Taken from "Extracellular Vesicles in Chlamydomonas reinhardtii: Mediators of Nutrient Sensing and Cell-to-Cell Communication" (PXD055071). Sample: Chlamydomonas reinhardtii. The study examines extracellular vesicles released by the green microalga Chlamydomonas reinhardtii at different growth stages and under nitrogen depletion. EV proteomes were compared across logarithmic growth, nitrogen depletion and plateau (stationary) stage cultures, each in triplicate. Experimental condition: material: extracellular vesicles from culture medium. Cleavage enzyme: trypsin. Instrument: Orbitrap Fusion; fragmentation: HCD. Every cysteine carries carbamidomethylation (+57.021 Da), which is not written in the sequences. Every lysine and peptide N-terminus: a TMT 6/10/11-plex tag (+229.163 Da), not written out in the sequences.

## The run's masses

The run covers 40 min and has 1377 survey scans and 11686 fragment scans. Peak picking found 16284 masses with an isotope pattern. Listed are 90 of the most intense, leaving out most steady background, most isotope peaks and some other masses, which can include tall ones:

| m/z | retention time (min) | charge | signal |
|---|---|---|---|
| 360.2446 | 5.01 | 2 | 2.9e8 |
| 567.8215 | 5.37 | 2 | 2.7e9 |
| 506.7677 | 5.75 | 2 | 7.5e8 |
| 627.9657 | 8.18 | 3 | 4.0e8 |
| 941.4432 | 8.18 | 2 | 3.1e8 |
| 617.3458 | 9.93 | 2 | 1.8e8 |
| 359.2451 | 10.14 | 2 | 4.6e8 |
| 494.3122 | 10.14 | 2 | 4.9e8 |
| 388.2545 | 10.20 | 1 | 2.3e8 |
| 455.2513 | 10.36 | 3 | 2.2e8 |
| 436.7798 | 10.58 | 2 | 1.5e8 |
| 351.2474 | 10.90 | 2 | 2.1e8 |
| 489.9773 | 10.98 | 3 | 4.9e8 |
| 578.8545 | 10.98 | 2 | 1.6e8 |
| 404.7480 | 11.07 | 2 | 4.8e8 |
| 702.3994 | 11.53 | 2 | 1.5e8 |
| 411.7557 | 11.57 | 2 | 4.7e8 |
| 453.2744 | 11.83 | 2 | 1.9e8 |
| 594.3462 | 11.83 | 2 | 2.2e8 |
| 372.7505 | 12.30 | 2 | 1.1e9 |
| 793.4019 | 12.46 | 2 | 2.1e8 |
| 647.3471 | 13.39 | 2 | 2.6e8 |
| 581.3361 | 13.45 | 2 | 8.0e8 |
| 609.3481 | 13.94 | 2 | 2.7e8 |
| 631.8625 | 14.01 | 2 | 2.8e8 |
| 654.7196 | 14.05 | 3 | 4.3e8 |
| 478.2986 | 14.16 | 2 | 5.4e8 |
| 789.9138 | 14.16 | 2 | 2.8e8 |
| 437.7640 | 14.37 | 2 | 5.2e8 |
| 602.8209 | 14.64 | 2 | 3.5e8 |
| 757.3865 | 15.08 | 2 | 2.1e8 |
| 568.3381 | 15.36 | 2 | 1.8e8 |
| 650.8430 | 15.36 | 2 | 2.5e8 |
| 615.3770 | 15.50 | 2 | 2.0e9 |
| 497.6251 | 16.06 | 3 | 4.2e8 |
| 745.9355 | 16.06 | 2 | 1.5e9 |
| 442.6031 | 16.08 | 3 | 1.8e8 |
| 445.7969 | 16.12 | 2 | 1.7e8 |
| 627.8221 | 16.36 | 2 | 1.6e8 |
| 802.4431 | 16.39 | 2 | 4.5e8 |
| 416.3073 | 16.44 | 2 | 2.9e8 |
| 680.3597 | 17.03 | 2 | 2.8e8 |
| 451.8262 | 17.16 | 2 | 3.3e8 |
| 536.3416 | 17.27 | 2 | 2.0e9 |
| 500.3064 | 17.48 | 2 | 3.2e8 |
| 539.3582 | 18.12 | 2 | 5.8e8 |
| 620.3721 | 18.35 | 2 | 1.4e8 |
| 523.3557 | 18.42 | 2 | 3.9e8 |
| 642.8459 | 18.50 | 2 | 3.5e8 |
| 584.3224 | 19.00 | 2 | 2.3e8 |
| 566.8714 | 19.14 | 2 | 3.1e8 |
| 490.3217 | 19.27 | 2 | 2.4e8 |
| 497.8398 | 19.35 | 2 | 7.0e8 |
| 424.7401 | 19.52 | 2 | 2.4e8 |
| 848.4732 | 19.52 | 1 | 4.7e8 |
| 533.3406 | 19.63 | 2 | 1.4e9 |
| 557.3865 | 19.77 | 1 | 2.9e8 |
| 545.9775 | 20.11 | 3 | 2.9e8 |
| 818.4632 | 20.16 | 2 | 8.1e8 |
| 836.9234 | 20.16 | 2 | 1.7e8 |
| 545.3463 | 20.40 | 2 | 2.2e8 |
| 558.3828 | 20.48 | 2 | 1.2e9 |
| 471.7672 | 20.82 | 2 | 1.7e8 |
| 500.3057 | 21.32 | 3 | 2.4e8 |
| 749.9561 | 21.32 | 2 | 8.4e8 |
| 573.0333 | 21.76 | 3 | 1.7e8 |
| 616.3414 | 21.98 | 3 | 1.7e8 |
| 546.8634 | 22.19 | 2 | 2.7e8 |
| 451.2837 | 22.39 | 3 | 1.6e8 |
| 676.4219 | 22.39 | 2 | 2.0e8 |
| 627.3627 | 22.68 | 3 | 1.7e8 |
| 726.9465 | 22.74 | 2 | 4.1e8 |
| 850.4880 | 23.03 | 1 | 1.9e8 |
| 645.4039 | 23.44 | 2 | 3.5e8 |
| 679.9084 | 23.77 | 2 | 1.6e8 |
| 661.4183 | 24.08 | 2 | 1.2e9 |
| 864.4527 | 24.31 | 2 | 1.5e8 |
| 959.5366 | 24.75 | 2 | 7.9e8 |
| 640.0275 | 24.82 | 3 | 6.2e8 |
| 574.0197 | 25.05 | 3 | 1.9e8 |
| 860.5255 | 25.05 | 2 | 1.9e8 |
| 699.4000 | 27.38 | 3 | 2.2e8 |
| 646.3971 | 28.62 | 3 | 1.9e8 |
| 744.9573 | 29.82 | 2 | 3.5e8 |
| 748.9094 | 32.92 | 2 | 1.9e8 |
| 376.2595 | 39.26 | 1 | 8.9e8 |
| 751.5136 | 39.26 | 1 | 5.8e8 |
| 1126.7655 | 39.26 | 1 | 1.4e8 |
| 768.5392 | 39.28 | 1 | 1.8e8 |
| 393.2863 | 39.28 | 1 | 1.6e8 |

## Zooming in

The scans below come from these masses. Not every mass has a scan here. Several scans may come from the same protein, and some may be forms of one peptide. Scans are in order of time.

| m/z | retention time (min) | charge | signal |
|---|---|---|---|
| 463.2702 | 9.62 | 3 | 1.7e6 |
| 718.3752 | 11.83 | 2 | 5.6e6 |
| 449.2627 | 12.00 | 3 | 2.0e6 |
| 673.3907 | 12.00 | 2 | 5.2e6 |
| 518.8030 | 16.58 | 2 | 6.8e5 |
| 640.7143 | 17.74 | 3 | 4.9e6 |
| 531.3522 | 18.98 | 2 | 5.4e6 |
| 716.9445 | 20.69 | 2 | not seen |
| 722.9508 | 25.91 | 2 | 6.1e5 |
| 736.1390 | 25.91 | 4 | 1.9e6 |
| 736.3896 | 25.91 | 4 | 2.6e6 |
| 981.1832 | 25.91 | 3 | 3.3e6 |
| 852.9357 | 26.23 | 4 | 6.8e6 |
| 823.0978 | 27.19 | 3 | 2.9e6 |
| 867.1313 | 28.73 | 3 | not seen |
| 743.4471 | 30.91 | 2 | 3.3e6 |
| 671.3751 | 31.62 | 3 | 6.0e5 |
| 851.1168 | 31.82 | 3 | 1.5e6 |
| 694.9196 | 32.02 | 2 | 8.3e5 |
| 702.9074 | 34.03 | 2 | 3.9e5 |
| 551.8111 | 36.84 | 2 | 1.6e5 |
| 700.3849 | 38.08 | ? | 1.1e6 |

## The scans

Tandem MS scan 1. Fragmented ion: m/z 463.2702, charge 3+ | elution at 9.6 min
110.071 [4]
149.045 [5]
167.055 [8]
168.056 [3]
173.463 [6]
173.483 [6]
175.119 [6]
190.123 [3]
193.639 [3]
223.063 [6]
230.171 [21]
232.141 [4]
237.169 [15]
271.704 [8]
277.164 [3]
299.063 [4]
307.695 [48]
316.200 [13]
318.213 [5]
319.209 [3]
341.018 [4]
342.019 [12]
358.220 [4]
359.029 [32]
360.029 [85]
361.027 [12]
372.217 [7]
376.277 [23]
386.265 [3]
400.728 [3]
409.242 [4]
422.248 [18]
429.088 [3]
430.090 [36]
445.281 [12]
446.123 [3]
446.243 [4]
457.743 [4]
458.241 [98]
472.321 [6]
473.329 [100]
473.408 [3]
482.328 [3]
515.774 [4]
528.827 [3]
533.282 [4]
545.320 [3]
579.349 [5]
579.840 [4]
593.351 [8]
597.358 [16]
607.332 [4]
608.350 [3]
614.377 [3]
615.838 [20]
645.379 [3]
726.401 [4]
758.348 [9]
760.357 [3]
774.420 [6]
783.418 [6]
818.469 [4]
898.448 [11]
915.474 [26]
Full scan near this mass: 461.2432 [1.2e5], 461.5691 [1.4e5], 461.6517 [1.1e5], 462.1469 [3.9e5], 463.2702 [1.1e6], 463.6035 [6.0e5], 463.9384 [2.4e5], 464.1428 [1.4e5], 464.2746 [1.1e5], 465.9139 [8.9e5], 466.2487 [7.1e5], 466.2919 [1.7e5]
Proposed peptide: RLDEGDPK (firm)
Matched peaks:
ion	m/z
b1²⁺	193.639
cleaved tag	230.171
y2²⁺	237.169
b3²⁺	307.695
b4²⁺	372.217
y1	376.277
b5²⁺	400.728
b6²⁺	458.241
y2	473.329
b2-NH3	482.328
b3-NH3	597.358
b3	614.377
y4	645.379
b4-NH3	726.401
y5	774.420
b5-NH3	783.418
b6-NH3	898.448
b6	915.474

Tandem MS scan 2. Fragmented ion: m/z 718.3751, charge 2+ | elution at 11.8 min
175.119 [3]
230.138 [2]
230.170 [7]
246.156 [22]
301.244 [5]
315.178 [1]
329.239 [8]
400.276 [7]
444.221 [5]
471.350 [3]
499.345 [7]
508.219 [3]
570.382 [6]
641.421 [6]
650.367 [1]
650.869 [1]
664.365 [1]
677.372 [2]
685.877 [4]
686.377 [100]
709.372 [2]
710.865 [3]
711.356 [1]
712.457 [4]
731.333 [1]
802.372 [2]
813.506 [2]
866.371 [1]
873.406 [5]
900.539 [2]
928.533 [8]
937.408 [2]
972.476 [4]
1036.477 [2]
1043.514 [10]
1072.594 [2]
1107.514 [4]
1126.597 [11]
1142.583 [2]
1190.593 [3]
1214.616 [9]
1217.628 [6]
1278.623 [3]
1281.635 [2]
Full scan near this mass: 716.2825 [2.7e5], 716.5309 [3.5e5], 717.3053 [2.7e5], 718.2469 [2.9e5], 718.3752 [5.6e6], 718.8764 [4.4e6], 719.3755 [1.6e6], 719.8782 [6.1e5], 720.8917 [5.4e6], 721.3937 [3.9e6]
Proposed peptide: VAVAAATDM(ox)DAR (firm)
Matched peaks:
ion	m/z
y1	175.119
cleaved tag	230.170
y2	246.156
a1	301.244
b1	329.239
b2	400.276
y4-CH4SO	444.221
a3	471.350
b3	499.345
y4	508.219
b4	570.382
b5	641.421
parent-CH4SO²⁺	686.377
parent-H2O²⁺	709.372
b6	712.457
y7-CH4SO	731.333
y8-CH4SO	802.372
b7	813.506
y8	866.371
y9-CH4SO	873.406
a8	900.539
b8	928.533
y9	937.408
y10-CH4SO	972.476
y10	1036.477
y11-CH4SO	1043.514
y11	1107.514
b10-CH4SO	1126.597
b10	1190.593

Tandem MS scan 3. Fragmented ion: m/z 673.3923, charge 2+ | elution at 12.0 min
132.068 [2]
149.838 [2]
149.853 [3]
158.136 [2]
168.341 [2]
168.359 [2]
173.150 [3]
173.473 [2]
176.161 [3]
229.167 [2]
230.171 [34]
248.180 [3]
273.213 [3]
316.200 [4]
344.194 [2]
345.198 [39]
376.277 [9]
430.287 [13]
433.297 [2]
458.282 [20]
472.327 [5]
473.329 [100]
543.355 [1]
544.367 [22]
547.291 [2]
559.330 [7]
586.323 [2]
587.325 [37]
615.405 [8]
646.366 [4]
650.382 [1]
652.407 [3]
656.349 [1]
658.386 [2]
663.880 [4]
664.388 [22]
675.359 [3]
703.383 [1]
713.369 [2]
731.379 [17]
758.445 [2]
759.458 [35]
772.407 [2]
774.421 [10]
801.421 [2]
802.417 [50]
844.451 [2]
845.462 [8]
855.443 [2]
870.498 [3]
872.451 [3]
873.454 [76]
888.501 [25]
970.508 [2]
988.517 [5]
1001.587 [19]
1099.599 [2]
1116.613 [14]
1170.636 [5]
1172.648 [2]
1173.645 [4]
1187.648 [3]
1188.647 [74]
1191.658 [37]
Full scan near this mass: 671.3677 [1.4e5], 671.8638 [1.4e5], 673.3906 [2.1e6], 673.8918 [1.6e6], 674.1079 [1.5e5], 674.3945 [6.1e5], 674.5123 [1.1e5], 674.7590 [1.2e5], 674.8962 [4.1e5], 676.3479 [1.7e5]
Proposed peptide: DIESGAAPK (firm)
Matched peaks:
ion	m/z
cleaved tag	230.171
b1	345.198
y1	376.277
a2	430.287
b2	458.282
y2	473.329
y3	544.367
a3	559.330
b3	587.325
y4	615.405
b4-H2O	656.349
parent-H2O²⁺	664.388
a5	703.383
b5-H2O	713.369
b5	731.379
y6	759.458
a6	774.421
b6	802.417
a7	845.462
b7-H2O	855.443
y7-H2O	870.498
b7	873.454
y7	888.501
b8	970.508
y8	1001.587

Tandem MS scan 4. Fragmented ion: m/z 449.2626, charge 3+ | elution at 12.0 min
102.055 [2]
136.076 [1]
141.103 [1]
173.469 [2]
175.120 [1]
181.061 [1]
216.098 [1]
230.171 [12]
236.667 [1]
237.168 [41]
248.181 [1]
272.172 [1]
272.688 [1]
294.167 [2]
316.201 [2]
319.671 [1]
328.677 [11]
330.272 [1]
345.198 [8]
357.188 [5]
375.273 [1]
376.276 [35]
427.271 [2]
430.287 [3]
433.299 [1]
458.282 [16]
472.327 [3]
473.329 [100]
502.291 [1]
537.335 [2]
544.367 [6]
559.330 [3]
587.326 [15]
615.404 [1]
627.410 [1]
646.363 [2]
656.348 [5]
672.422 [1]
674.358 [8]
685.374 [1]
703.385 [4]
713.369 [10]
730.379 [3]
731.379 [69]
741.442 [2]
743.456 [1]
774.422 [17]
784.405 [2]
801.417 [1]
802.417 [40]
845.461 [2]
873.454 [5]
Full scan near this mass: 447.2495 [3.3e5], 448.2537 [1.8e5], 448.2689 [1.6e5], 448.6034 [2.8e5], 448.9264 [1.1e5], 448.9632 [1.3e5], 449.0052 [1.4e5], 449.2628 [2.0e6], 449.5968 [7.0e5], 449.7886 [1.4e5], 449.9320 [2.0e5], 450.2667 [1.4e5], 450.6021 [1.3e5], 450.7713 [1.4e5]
The same neutral mass as scan 3, at another charge and at about the same time. The peaks in common include that scan's b3, b5, b6, b7, y1, y2, y3 and y4.
Proposed peptide: DIESGAAPK (firm)
Matched peaks:
ion	m/z
E immonium	102.055
int. SGA	216.098
cleaved tag	230.171
y2²⁺	237.168
y3²⁺	272.688
b1	345.198
y1	376.276
a2	430.287
b2	458.282
y2	473.329
y3	544.367
a3	559.330
b3	587.326
y4	615.404
a4	646.363
b4-H2O	656.348
y5	672.422
b4	674.358
a5	703.385
b5-H2O	713.369
b5	731.379
y6-H2O	741.442
a6	774.422
b6-H2O	784.405
b6	802.417
a7	845.461
b7	873.454

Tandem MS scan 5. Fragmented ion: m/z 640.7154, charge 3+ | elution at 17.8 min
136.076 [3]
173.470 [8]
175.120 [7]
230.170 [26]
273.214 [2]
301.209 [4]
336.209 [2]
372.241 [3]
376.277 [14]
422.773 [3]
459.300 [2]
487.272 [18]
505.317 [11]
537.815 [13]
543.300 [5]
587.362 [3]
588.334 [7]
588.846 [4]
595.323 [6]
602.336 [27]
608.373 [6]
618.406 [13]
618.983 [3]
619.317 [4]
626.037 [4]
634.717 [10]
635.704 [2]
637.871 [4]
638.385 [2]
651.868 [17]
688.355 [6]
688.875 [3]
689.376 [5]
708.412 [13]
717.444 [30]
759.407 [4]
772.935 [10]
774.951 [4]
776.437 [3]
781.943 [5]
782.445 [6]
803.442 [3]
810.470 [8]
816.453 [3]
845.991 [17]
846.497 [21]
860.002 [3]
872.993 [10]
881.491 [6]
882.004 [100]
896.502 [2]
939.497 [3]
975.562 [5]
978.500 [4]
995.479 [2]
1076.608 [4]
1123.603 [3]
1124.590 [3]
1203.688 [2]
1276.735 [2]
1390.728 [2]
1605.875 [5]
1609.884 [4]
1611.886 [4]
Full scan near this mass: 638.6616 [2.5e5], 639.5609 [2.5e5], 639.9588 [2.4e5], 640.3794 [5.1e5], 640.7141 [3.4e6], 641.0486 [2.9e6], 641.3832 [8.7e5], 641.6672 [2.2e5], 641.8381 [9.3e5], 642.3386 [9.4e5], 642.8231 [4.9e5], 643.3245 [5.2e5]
Proposed peptide: AADKTEEVLEK (firm)
Matched peaks:
ion	m/z
cleaved tag	230.170
a1	273.214
b1	301.209
b2	372.241
y1	376.277
b4²⁺	422.773
b3	487.272
y2	505.317
b6²⁺	537.815
b7²⁺	602.336
y3	618.406
parent-H2O³⁺	634.717
b8²⁺	651.868
b9²⁺	708.412
y8²⁺	717.444
b10²⁺	772.935
y9²⁺	774.951
y10²⁺	810.470
y6	975.562
y7	1076.608

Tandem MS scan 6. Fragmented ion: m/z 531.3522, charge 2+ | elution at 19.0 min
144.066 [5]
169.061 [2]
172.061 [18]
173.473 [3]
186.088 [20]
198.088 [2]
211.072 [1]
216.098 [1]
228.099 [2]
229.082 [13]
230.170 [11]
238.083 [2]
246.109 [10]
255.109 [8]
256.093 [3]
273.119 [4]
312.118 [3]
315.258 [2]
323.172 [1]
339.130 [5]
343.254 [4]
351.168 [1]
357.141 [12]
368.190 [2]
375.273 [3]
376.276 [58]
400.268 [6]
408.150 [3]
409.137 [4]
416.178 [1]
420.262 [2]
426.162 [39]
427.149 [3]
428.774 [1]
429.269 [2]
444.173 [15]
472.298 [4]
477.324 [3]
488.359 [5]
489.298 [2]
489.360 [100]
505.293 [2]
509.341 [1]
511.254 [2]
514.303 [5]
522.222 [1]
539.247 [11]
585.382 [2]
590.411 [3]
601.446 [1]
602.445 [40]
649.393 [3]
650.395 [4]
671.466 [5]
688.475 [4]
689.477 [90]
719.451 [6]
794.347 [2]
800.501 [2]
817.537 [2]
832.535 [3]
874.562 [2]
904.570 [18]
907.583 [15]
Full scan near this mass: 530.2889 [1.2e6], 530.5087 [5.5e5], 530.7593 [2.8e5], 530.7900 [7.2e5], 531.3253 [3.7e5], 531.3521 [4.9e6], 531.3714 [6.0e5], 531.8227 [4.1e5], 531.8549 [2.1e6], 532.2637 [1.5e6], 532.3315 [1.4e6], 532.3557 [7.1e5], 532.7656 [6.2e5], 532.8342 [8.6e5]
Proposed peptide: unidentified

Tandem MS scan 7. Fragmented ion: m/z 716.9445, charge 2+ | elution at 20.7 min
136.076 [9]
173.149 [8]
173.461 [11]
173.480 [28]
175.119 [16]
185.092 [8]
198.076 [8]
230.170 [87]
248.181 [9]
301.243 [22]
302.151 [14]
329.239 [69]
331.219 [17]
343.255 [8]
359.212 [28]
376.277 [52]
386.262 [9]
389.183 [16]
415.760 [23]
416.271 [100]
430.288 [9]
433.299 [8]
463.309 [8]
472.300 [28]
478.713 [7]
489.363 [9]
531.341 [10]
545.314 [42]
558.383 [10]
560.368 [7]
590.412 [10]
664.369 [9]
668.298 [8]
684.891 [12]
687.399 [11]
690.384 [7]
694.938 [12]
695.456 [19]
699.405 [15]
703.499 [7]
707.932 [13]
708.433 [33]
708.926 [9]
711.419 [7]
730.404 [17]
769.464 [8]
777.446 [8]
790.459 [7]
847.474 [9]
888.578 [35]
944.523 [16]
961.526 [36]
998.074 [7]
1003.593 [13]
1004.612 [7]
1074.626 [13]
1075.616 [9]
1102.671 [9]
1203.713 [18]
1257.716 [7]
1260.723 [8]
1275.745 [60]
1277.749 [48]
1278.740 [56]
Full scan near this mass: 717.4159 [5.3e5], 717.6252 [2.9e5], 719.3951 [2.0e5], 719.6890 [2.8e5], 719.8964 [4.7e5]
Proposed peptide: TVDGQLTLK (firm)
Matched peaks:
ion	m/z
cleaved tag	230.170
b1	331.219
y1	376.277
b2	430.288
y2	489.363
b3	545.314
y3	590.412
y4	703.499
parent-H2O²⁺	707.932
parent-NH3²⁺	708.433
b5	730.404
y6	888.578
b7	944.523
y7	1003.593
y8	1102.671

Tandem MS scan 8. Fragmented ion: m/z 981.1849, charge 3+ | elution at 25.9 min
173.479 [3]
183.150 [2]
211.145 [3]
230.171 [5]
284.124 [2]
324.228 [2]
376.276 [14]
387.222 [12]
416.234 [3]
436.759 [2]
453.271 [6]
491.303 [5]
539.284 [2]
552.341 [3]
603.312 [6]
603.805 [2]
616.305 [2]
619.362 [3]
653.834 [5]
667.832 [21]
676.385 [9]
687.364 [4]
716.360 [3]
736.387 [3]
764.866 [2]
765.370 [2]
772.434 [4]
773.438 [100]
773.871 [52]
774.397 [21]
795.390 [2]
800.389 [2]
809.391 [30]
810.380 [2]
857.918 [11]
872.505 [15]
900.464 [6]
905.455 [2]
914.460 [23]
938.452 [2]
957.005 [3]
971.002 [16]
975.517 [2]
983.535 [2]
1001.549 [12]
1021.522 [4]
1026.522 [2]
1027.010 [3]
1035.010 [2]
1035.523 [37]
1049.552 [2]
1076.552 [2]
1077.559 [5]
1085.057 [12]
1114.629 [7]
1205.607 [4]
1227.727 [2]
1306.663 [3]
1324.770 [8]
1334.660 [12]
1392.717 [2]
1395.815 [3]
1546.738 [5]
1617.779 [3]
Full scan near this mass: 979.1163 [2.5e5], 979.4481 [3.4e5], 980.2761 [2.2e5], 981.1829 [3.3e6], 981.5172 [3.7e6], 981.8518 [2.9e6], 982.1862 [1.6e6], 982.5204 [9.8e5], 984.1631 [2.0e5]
Proposed peptide: ADRDYAGVQEPDAPLLEVPGQDK (firm)
Matched peaks:
ion	m/z
int. PL-CO	183.150
int. PL	211.145
cleaved tag	230.171
int. PDA	284.124
int. PLL	324.228
y1	376.276
y5²⁺	387.222
b2	416.234
y6²⁺	436.759
int. PLLE	453.271
y2	491.303
b8²⁺	539.284
int. PLLEV	552.341
b9²⁺	603.312
y3	619.362
b10²⁺	667.832
y4	676.385
b4	687.364
b11²⁺	716.360
b12-H2O²⁺	764.866
b12-H2O²⁺ iso1	765.370
y5	773.438
b12²⁺	773.871
b13-H2O²⁺	800.389
b13²⁺	809.391
b14²⁺	857.918
y6	872.505
b15-H2O²⁺	905.455
b15²⁺	914.460
b16²⁺	971.002
parent-NH3³⁺	975.517
y7-H2O	983.535
y7	1001.549
b17-H2O²⁺	1026.522
b17-NH3²⁺	1027.010
b17²⁺	1035.523
b18-NH3²⁺	1076.552
b8	1077.559
b18²⁺	1085.057
y8	1114.629
b9	1205.607
y9	1227.727
a10	1306.663
y10	1324.770
b10	1334.660
y11	1395.815
b12	1546.738
b13	1617.779

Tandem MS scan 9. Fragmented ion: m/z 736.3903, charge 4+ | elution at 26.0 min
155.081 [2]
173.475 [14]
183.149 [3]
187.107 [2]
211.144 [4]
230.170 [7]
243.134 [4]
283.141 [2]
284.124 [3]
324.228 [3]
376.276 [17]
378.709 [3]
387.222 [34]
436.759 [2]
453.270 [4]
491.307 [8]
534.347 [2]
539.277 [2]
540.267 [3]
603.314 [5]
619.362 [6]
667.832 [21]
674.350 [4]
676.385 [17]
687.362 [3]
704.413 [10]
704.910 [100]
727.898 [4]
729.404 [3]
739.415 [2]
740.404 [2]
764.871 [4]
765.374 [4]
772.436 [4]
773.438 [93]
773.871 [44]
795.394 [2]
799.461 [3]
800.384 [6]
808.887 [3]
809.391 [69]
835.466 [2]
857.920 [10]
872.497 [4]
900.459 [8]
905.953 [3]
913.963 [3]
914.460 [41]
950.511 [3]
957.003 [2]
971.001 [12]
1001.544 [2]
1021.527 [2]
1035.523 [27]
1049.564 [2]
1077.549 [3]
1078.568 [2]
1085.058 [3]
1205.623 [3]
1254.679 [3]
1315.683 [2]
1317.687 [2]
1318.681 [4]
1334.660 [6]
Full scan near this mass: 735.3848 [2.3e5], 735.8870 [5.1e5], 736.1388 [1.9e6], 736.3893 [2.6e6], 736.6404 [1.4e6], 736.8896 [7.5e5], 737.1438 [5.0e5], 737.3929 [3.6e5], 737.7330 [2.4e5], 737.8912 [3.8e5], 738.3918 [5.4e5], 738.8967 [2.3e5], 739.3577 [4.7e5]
Proposed peptide: ADRDYAGVQEPDAPLLEVPGQDK via the M+1 peak (firm)
Matched peaks:
ion	m/z
int. PG	155.081
int. PL-CO	183.149
int. PL	211.144
cleaved tag	230.170
int. LE	243.134
int. PGQ	283.141
int. PDA	284.124
int. PLL	324.228
y1	376.276
y5-NH3²⁺	378.709
y5²⁺	387.222
y6²⁺	436.759
int. PLLE	453.270
y2	491.307
b8²⁺	539.277
b9²⁺	603.314
y3	619.362
b10²⁺	667.832
y4	676.385
b4	687.362
b12-H2O²⁺	764.871
b12-H2O²⁺ iso1	765.374
y5	773.438
b12²⁺	773.871
b13-H2O²⁺	800.384
b13²⁺	809.391
b14²⁺	857.920
y6	872.497
b15-NH3²⁺	905.953
b15²⁺	914.460
b16²⁺	971.001
y7	1001.544
b17²⁺	1035.523
a8	1049.564
b8	1077.549
b18²⁺	1085.058
b9	1205.623
b10	1334.660

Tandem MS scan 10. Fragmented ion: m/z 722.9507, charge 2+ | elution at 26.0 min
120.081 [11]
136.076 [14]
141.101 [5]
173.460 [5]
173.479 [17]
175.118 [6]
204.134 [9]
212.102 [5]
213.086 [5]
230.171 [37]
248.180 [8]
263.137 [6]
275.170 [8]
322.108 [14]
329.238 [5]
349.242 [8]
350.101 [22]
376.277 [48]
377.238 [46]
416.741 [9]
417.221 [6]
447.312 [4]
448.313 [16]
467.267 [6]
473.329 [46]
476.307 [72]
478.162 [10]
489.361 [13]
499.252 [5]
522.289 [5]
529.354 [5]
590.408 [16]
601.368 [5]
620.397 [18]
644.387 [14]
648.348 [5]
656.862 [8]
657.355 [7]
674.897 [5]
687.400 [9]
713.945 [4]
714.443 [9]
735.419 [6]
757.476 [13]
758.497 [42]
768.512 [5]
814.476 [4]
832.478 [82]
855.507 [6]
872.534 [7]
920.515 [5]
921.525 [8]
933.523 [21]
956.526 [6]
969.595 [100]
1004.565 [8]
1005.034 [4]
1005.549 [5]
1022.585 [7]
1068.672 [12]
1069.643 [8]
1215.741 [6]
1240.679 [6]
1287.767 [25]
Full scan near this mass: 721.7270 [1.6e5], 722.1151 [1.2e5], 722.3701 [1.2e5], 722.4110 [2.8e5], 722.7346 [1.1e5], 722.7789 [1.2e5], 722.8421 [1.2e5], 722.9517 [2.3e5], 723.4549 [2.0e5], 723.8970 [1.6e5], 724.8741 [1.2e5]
Proposed peptide: FVPNPATIK (firm)
Matched peaks:
ion	m/z
F immonium	120.081
int. PN	212.102
cleaved tag	230.171
a1	349.242
y1	376.277
b1	377.238
a2	448.313
b2	476.307
y2	489.361
y3	590.408
b4	687.400
parent-H2O²⁺	713.945
parent-NH3²⁺	714.443
y5	758.497
b6	855.507
y6	872.534
b7	956.526
y7	969.595
y8	1068.672
b8	1069.643

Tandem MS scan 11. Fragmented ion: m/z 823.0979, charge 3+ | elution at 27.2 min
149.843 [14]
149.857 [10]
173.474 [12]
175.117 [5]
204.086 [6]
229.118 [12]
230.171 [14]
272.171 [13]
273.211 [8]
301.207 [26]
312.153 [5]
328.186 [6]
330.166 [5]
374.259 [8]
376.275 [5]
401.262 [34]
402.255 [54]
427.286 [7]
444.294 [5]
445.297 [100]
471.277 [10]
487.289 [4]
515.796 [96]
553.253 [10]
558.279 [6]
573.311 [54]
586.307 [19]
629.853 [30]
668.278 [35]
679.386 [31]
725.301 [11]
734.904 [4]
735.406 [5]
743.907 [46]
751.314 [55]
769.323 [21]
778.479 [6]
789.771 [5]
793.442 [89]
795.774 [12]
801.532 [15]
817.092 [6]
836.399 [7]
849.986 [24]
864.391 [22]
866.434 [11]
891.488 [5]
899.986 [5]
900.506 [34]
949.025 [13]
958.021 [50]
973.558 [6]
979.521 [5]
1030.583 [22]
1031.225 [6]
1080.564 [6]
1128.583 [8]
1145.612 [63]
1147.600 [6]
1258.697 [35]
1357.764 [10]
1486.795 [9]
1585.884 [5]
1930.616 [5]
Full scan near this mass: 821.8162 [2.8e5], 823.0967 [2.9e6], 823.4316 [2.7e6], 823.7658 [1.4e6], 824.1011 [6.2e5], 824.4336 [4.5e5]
Proposed peptide: HLQGITYNTETLTLENSFR via the M+1 peak (tentative) / HLQGITYN(deam)TETLTLENSFR (speculative)
Matched peaks (top candidate):
ion	m/z
y1	175.117
cleaved tag	230.171
b5	778.479
parent-NH3³⁺	817.092
y14-NH3²⁺	836.399
y7	866.434
y8	979.521
y9	1080.564

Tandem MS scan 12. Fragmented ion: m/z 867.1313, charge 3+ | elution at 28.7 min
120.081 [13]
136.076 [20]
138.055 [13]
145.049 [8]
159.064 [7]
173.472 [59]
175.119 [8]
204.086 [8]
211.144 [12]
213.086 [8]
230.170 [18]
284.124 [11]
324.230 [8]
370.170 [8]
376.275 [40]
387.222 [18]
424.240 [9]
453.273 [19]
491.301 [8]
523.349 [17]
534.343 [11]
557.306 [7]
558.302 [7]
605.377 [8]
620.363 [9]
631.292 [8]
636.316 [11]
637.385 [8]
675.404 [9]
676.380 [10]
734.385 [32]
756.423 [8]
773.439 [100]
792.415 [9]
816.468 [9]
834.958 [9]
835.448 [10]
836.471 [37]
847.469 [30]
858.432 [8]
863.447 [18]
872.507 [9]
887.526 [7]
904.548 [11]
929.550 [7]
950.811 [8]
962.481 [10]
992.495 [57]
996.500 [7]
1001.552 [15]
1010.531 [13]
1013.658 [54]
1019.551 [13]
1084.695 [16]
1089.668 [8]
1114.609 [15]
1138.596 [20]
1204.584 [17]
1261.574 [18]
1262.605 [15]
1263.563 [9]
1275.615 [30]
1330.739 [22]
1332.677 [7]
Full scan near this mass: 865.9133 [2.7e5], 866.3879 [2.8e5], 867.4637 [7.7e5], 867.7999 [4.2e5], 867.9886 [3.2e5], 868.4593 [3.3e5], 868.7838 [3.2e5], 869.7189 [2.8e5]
Compared with scan 8, this peptide measures about 342.16 Da lighter. Shared peaks include scan 8's y1, y2, y4, y5, y5²⁺, y6, y7 and y8. Moved by the same mass: that scan's b9 to 863.447 (b6 here), b10 to 992.495 (b7 here), b12 to 1204.584 (b9 here), b13 to 1275.615 (b10 here).
Proposed peptide: DYAGVQEPDAPLLEVPGQDK (firm)
Matched peaks:
ion	m/z
Y immonium	136.076
cleaved tag	230.170
int. PDA	284.124
int. PLL	324.230
y1	376.275
y5²⁺	387.222
int. PLLE	453.273
y2	491.301
b4	636.316
y4	676.380
y5-NH3	756.423
y5	773.439
a6	835.448
b6	863.447
y6	872.507
b7	992.495
y7	1001.552
y8	1114.609
b9	1204.584
b10	1275.615

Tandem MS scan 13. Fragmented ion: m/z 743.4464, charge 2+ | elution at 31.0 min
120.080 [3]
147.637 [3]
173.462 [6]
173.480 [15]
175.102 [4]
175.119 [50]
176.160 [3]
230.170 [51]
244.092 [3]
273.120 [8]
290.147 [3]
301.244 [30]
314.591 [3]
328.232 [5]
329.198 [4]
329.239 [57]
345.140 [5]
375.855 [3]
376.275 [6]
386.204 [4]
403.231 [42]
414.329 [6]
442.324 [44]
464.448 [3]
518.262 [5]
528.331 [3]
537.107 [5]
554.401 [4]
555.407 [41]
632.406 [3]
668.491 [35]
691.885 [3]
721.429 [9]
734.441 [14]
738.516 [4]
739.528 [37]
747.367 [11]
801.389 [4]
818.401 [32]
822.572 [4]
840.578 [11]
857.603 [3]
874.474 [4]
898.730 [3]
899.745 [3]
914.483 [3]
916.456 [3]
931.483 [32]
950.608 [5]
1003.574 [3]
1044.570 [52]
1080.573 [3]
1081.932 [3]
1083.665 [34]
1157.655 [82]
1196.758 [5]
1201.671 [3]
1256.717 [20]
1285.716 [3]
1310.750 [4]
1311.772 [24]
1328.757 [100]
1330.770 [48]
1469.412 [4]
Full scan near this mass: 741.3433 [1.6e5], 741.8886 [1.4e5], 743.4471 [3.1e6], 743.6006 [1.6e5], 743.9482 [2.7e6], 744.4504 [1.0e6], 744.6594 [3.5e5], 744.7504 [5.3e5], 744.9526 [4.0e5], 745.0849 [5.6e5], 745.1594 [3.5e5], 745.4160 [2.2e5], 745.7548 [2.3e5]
Proposed peptide: VILLATQDLDR (firm)
Matched peaks:
ion	m/z
y1	175.119
cleaved tag	230.170
int. QD	244.092
y2-NH3	273.120
y2	290.147
a1	301.244
b1	329.239
int. TQD	345.140
y3-NH3	386.204
y3	403.231
a2	414.329
b2	442.324
y4	518.262
b3	555.407
b4	668.491
parent-H2O²⁺	734.441
b5	739.528
y6	747.367
y7	818.401
b6-H2O	822.572
b6	840.578
y8	931.483
y9	1044.570
b8	1083.665
y10	1157.655
b10	1311.772

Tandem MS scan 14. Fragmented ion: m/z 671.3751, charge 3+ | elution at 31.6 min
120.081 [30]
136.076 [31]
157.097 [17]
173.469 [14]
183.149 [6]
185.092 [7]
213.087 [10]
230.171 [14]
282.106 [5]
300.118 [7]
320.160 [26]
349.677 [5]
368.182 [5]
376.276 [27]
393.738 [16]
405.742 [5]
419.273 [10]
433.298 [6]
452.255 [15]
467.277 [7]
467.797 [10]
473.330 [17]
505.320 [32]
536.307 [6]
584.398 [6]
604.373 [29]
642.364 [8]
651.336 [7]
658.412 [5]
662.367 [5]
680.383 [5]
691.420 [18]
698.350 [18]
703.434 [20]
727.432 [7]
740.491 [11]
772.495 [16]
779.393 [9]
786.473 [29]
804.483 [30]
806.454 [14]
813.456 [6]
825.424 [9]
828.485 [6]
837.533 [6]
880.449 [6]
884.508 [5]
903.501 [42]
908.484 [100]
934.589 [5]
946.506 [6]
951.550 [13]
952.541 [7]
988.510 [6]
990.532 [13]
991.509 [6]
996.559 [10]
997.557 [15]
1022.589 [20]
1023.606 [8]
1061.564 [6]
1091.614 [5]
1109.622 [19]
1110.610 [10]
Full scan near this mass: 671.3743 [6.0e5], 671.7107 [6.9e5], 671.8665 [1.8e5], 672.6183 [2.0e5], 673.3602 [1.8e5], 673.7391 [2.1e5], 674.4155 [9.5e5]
Proposed peptide: GIGFVTFASPDSVEK (firm)
Matched peaks:
ion	m/z
F immonium	120.081
int. SP-CO	157.097
int. SP	185.092
int. PD	213.087
cleaved tag	230.171
int. SPD	300.118
int. TFA	320.160
y1	376.276
y6²⁺	452.255
y2	505.320
b4	604.373
y4	691.420
b5	703.434
b6-H2O	786.473
b6	804.483
y5	806.454
y6	903.501
b7	951.550
y7	990.532
b8	1022.589
y8	1061.564
b9-H2O	1091.614
b9	1109.622

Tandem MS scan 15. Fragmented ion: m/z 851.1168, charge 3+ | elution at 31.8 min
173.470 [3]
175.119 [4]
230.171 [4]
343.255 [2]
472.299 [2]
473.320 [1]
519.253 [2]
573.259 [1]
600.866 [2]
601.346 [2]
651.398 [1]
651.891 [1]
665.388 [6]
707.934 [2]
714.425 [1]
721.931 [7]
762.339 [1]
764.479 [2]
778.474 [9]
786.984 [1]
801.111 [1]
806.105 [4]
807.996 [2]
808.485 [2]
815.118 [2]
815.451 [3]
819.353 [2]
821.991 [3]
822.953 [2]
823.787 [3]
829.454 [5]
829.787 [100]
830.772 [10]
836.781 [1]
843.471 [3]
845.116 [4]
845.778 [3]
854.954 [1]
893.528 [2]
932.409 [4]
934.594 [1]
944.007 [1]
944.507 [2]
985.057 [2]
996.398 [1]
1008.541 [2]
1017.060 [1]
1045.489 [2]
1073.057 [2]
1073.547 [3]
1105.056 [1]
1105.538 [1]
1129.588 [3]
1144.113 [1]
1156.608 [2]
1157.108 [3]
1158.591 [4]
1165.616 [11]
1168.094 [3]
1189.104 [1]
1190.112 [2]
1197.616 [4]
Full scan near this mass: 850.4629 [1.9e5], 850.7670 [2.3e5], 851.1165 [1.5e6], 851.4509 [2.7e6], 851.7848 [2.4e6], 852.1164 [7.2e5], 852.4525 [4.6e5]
Proposed peptide: LEELEKELISM(ox)NENTER (firm)
Matched peaks:
ion	m/z
y1	175.119
cleaved tag	230.171
b1	343.255
b2	472.299
y4	519.253
b6²⁺	600.866
b3	601.346
b7²⁺	665.388
b4	714.425
b8²⁺	721.931
y6	762.339
b9²⁺	778.474
b10²⁺	821.991
parent-CH4SO³⁺	829.787
b5	843.471
parent-H2O³⁺	845.116
y8-CH4SO	932.409
b12-NH3²⁺	944.007
b12-NH3²⁺ iso1	944.507
y8	996.398
b13-NH3²⁺	1008.541
b13²⁺	1017.060
y9-CH4SO	1045.489
y16-CH4SO²⁺	1073.057
y16²⁺	1105.056

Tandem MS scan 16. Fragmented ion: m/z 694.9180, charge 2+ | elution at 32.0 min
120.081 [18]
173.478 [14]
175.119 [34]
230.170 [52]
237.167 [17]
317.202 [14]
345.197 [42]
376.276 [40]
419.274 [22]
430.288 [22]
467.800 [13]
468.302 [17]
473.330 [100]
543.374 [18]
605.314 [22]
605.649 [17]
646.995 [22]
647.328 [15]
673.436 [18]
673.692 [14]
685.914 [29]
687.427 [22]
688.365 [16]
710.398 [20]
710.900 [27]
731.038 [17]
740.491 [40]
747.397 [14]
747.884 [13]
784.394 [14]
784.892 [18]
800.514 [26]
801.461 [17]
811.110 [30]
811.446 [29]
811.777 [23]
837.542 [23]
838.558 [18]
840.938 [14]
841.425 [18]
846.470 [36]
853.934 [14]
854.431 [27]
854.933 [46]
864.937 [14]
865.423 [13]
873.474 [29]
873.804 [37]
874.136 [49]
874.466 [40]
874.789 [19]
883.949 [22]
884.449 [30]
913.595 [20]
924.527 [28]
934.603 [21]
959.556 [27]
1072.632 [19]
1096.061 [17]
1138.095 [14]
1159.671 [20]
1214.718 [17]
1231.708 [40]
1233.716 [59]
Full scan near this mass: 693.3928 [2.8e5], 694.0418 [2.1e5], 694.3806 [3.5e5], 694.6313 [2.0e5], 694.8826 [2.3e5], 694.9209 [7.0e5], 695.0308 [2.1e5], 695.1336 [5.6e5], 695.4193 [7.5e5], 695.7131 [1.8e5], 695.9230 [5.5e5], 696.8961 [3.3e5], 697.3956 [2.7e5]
Proposed peptide: SLLGSILTAER (firm)
Matched peaks:
ion	m/z
y1	175.119
cleaved tag	230.170
b1	317.202
b2	430.288
b3	543.374
parent-H2O²⁺	685.914
b5	687.427
b6	800.514
y8	846.470
b7	913.595
y9	959.556
y10	1072.632
b10	1214.718

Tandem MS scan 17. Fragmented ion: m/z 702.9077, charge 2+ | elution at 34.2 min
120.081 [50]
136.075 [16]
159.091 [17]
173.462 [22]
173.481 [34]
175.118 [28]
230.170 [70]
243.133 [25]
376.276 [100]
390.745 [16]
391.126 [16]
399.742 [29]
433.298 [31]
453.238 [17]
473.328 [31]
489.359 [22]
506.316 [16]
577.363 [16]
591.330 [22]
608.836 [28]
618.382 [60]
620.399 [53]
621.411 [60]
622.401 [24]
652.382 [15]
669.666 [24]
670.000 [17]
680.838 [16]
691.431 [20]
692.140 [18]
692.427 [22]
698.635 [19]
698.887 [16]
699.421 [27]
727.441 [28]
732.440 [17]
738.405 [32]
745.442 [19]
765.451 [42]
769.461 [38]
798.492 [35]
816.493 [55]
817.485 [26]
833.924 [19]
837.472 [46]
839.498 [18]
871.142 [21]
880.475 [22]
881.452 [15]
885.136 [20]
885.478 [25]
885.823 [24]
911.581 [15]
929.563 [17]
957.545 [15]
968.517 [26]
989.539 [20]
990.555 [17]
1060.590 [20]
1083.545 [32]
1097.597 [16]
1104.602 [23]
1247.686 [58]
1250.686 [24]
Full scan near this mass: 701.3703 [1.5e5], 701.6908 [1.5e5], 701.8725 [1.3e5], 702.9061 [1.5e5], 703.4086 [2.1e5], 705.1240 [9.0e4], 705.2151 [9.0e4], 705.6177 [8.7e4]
Proposed peptide: AFAVLEEAIGR (fair)
Matched peaks:
ion	m/z
F immonium	120.081
y1	175.118
cleaved tag	230.170
b4	618.382
y9	957.545
b7	989.539
b8	1060.590
y10	1104.602

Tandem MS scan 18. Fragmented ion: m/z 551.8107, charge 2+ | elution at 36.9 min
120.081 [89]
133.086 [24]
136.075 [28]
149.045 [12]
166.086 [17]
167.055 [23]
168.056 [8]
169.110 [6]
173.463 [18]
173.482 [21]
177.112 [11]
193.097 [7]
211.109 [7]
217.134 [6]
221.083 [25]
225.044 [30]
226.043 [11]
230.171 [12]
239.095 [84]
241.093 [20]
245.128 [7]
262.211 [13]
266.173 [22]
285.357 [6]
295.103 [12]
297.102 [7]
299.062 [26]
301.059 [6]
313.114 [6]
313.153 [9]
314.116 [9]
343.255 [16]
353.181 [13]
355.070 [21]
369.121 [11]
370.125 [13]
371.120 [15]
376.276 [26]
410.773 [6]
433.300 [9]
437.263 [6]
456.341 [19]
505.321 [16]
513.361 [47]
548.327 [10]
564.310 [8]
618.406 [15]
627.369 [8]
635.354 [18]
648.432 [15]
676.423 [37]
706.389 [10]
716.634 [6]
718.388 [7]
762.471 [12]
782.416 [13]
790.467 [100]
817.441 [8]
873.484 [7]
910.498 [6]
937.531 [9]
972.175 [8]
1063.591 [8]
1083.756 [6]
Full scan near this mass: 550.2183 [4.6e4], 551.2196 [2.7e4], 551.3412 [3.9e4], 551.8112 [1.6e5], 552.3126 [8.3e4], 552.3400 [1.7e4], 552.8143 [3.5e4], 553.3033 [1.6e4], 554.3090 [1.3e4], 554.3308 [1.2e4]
Proposed peptide: LIGYNFF (firm)
Matched peaks:
ion	m/z
F immonium	120.081
Y immonium	136.075
y1	166.086
cleaved tag	230.171
y2	313.153
b1	343.255
b2	456.341
b3	513.361
a4	648.432
b4	676.423
a5	762.471
b5	790.467
b6	937.531

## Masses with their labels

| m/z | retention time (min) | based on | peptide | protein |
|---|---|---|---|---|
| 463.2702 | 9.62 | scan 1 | RLDEGDPK | Uncharacterized protein (A8HU96) |
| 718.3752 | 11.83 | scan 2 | VAVAAATDM(ox)DAR | Uncharacterized protein (A8HU96) |
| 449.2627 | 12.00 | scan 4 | DIESGAAPK | Uncharacterized protein (A8HU96) |
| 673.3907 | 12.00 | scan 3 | DIESGAAPK | Uncharacterized protein (A8HU96) |
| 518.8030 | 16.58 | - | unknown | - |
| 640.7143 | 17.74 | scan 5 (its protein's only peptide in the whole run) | AADKTEEVLEK | Long-chain-fatty-acid--CoA ligase (A0A2K3CZB8) (rests on one peptide) |
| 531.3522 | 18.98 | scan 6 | unknown | - |
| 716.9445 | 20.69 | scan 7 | TVDGQLTLK | rpoC1 |
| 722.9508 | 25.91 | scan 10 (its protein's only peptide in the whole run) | FVPNPATIK | Cullin family profile domain-containing protein (A0A2K3DJ87) (rests on one peptide) |
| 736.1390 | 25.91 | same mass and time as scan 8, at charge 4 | ADRDYAGVQEPDAPLLEVPGQDK | V-type proton ATPase subunit a (A8J1K0) |
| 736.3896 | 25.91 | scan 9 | ADRDYAGVQEPDAPLLEVPGQDK via the M+1 peak | V-type proton ATPase subunit a (A8J1K0) |
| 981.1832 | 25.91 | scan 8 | ADRDYAGVQEPDAPLLEVPGQDK | V-type proton ATPase subunit a (A8J1K0) |
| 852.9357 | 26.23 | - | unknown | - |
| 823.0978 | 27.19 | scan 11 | HLQGITYNTETLTLENSFR via the M+1 peak (only a guess) | rpoC1, if the peptide is right |
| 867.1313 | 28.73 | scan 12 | DYAGVQEPDAPLLEVPGQDK | V-type proton ATPase subunit a (A8J1K0) |
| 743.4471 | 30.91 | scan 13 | VILLATQDLDR | rpoC1 |
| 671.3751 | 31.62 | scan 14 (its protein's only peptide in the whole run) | GIGFVTFASPDSVEK | RRM domain-containing protein (A0A2K3CTM9) (rests on one peptide) |
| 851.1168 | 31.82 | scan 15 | LEELEKELISM(ox)NENTER | V-type proton ATPase subunit a (A8J1K0) |
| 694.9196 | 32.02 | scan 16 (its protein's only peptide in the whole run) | SLLGSILTAER | Ion transport domain-containing protein (A0A2K3E314) (rests on one peptide) |
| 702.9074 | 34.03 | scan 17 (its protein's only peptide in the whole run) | AFAVLEEAIGR (uncertain) | PROP1-like PPR domain-containing protein (A0A2K3DQS0), if the peptide is right (rests on one peptide) |
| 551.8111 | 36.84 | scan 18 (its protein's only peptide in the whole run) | LIGYNFF | VWFA domain-containing protein (A0A2K3DCR6) (rests on one peptide) |
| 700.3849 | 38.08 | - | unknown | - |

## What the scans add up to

- Scans 1, 2, 3 and 4: 3 peptides of Uncharacterized protein (CHLRE_13g584200v5, A8HU96). These scans cover residues 8-16, 132-143 and 342-349 of its 940 residues.
- Scans 7 and 13: 2 peptides of DNA-directed RNA polymerase subunit (rpoC1, A0A218N8D6). These scans cover residues 1106-1116 and 1375-1383 of its 1932 residues. Scan 11 may belong here too.
- Scans 8, 9, 12 and 15: 3 peptides of V-type proton ATPase subunit a (CHLRE_09g402500v5, A8J1K0). These scans cover residues 107-123 and 154-176 of its 862 residues.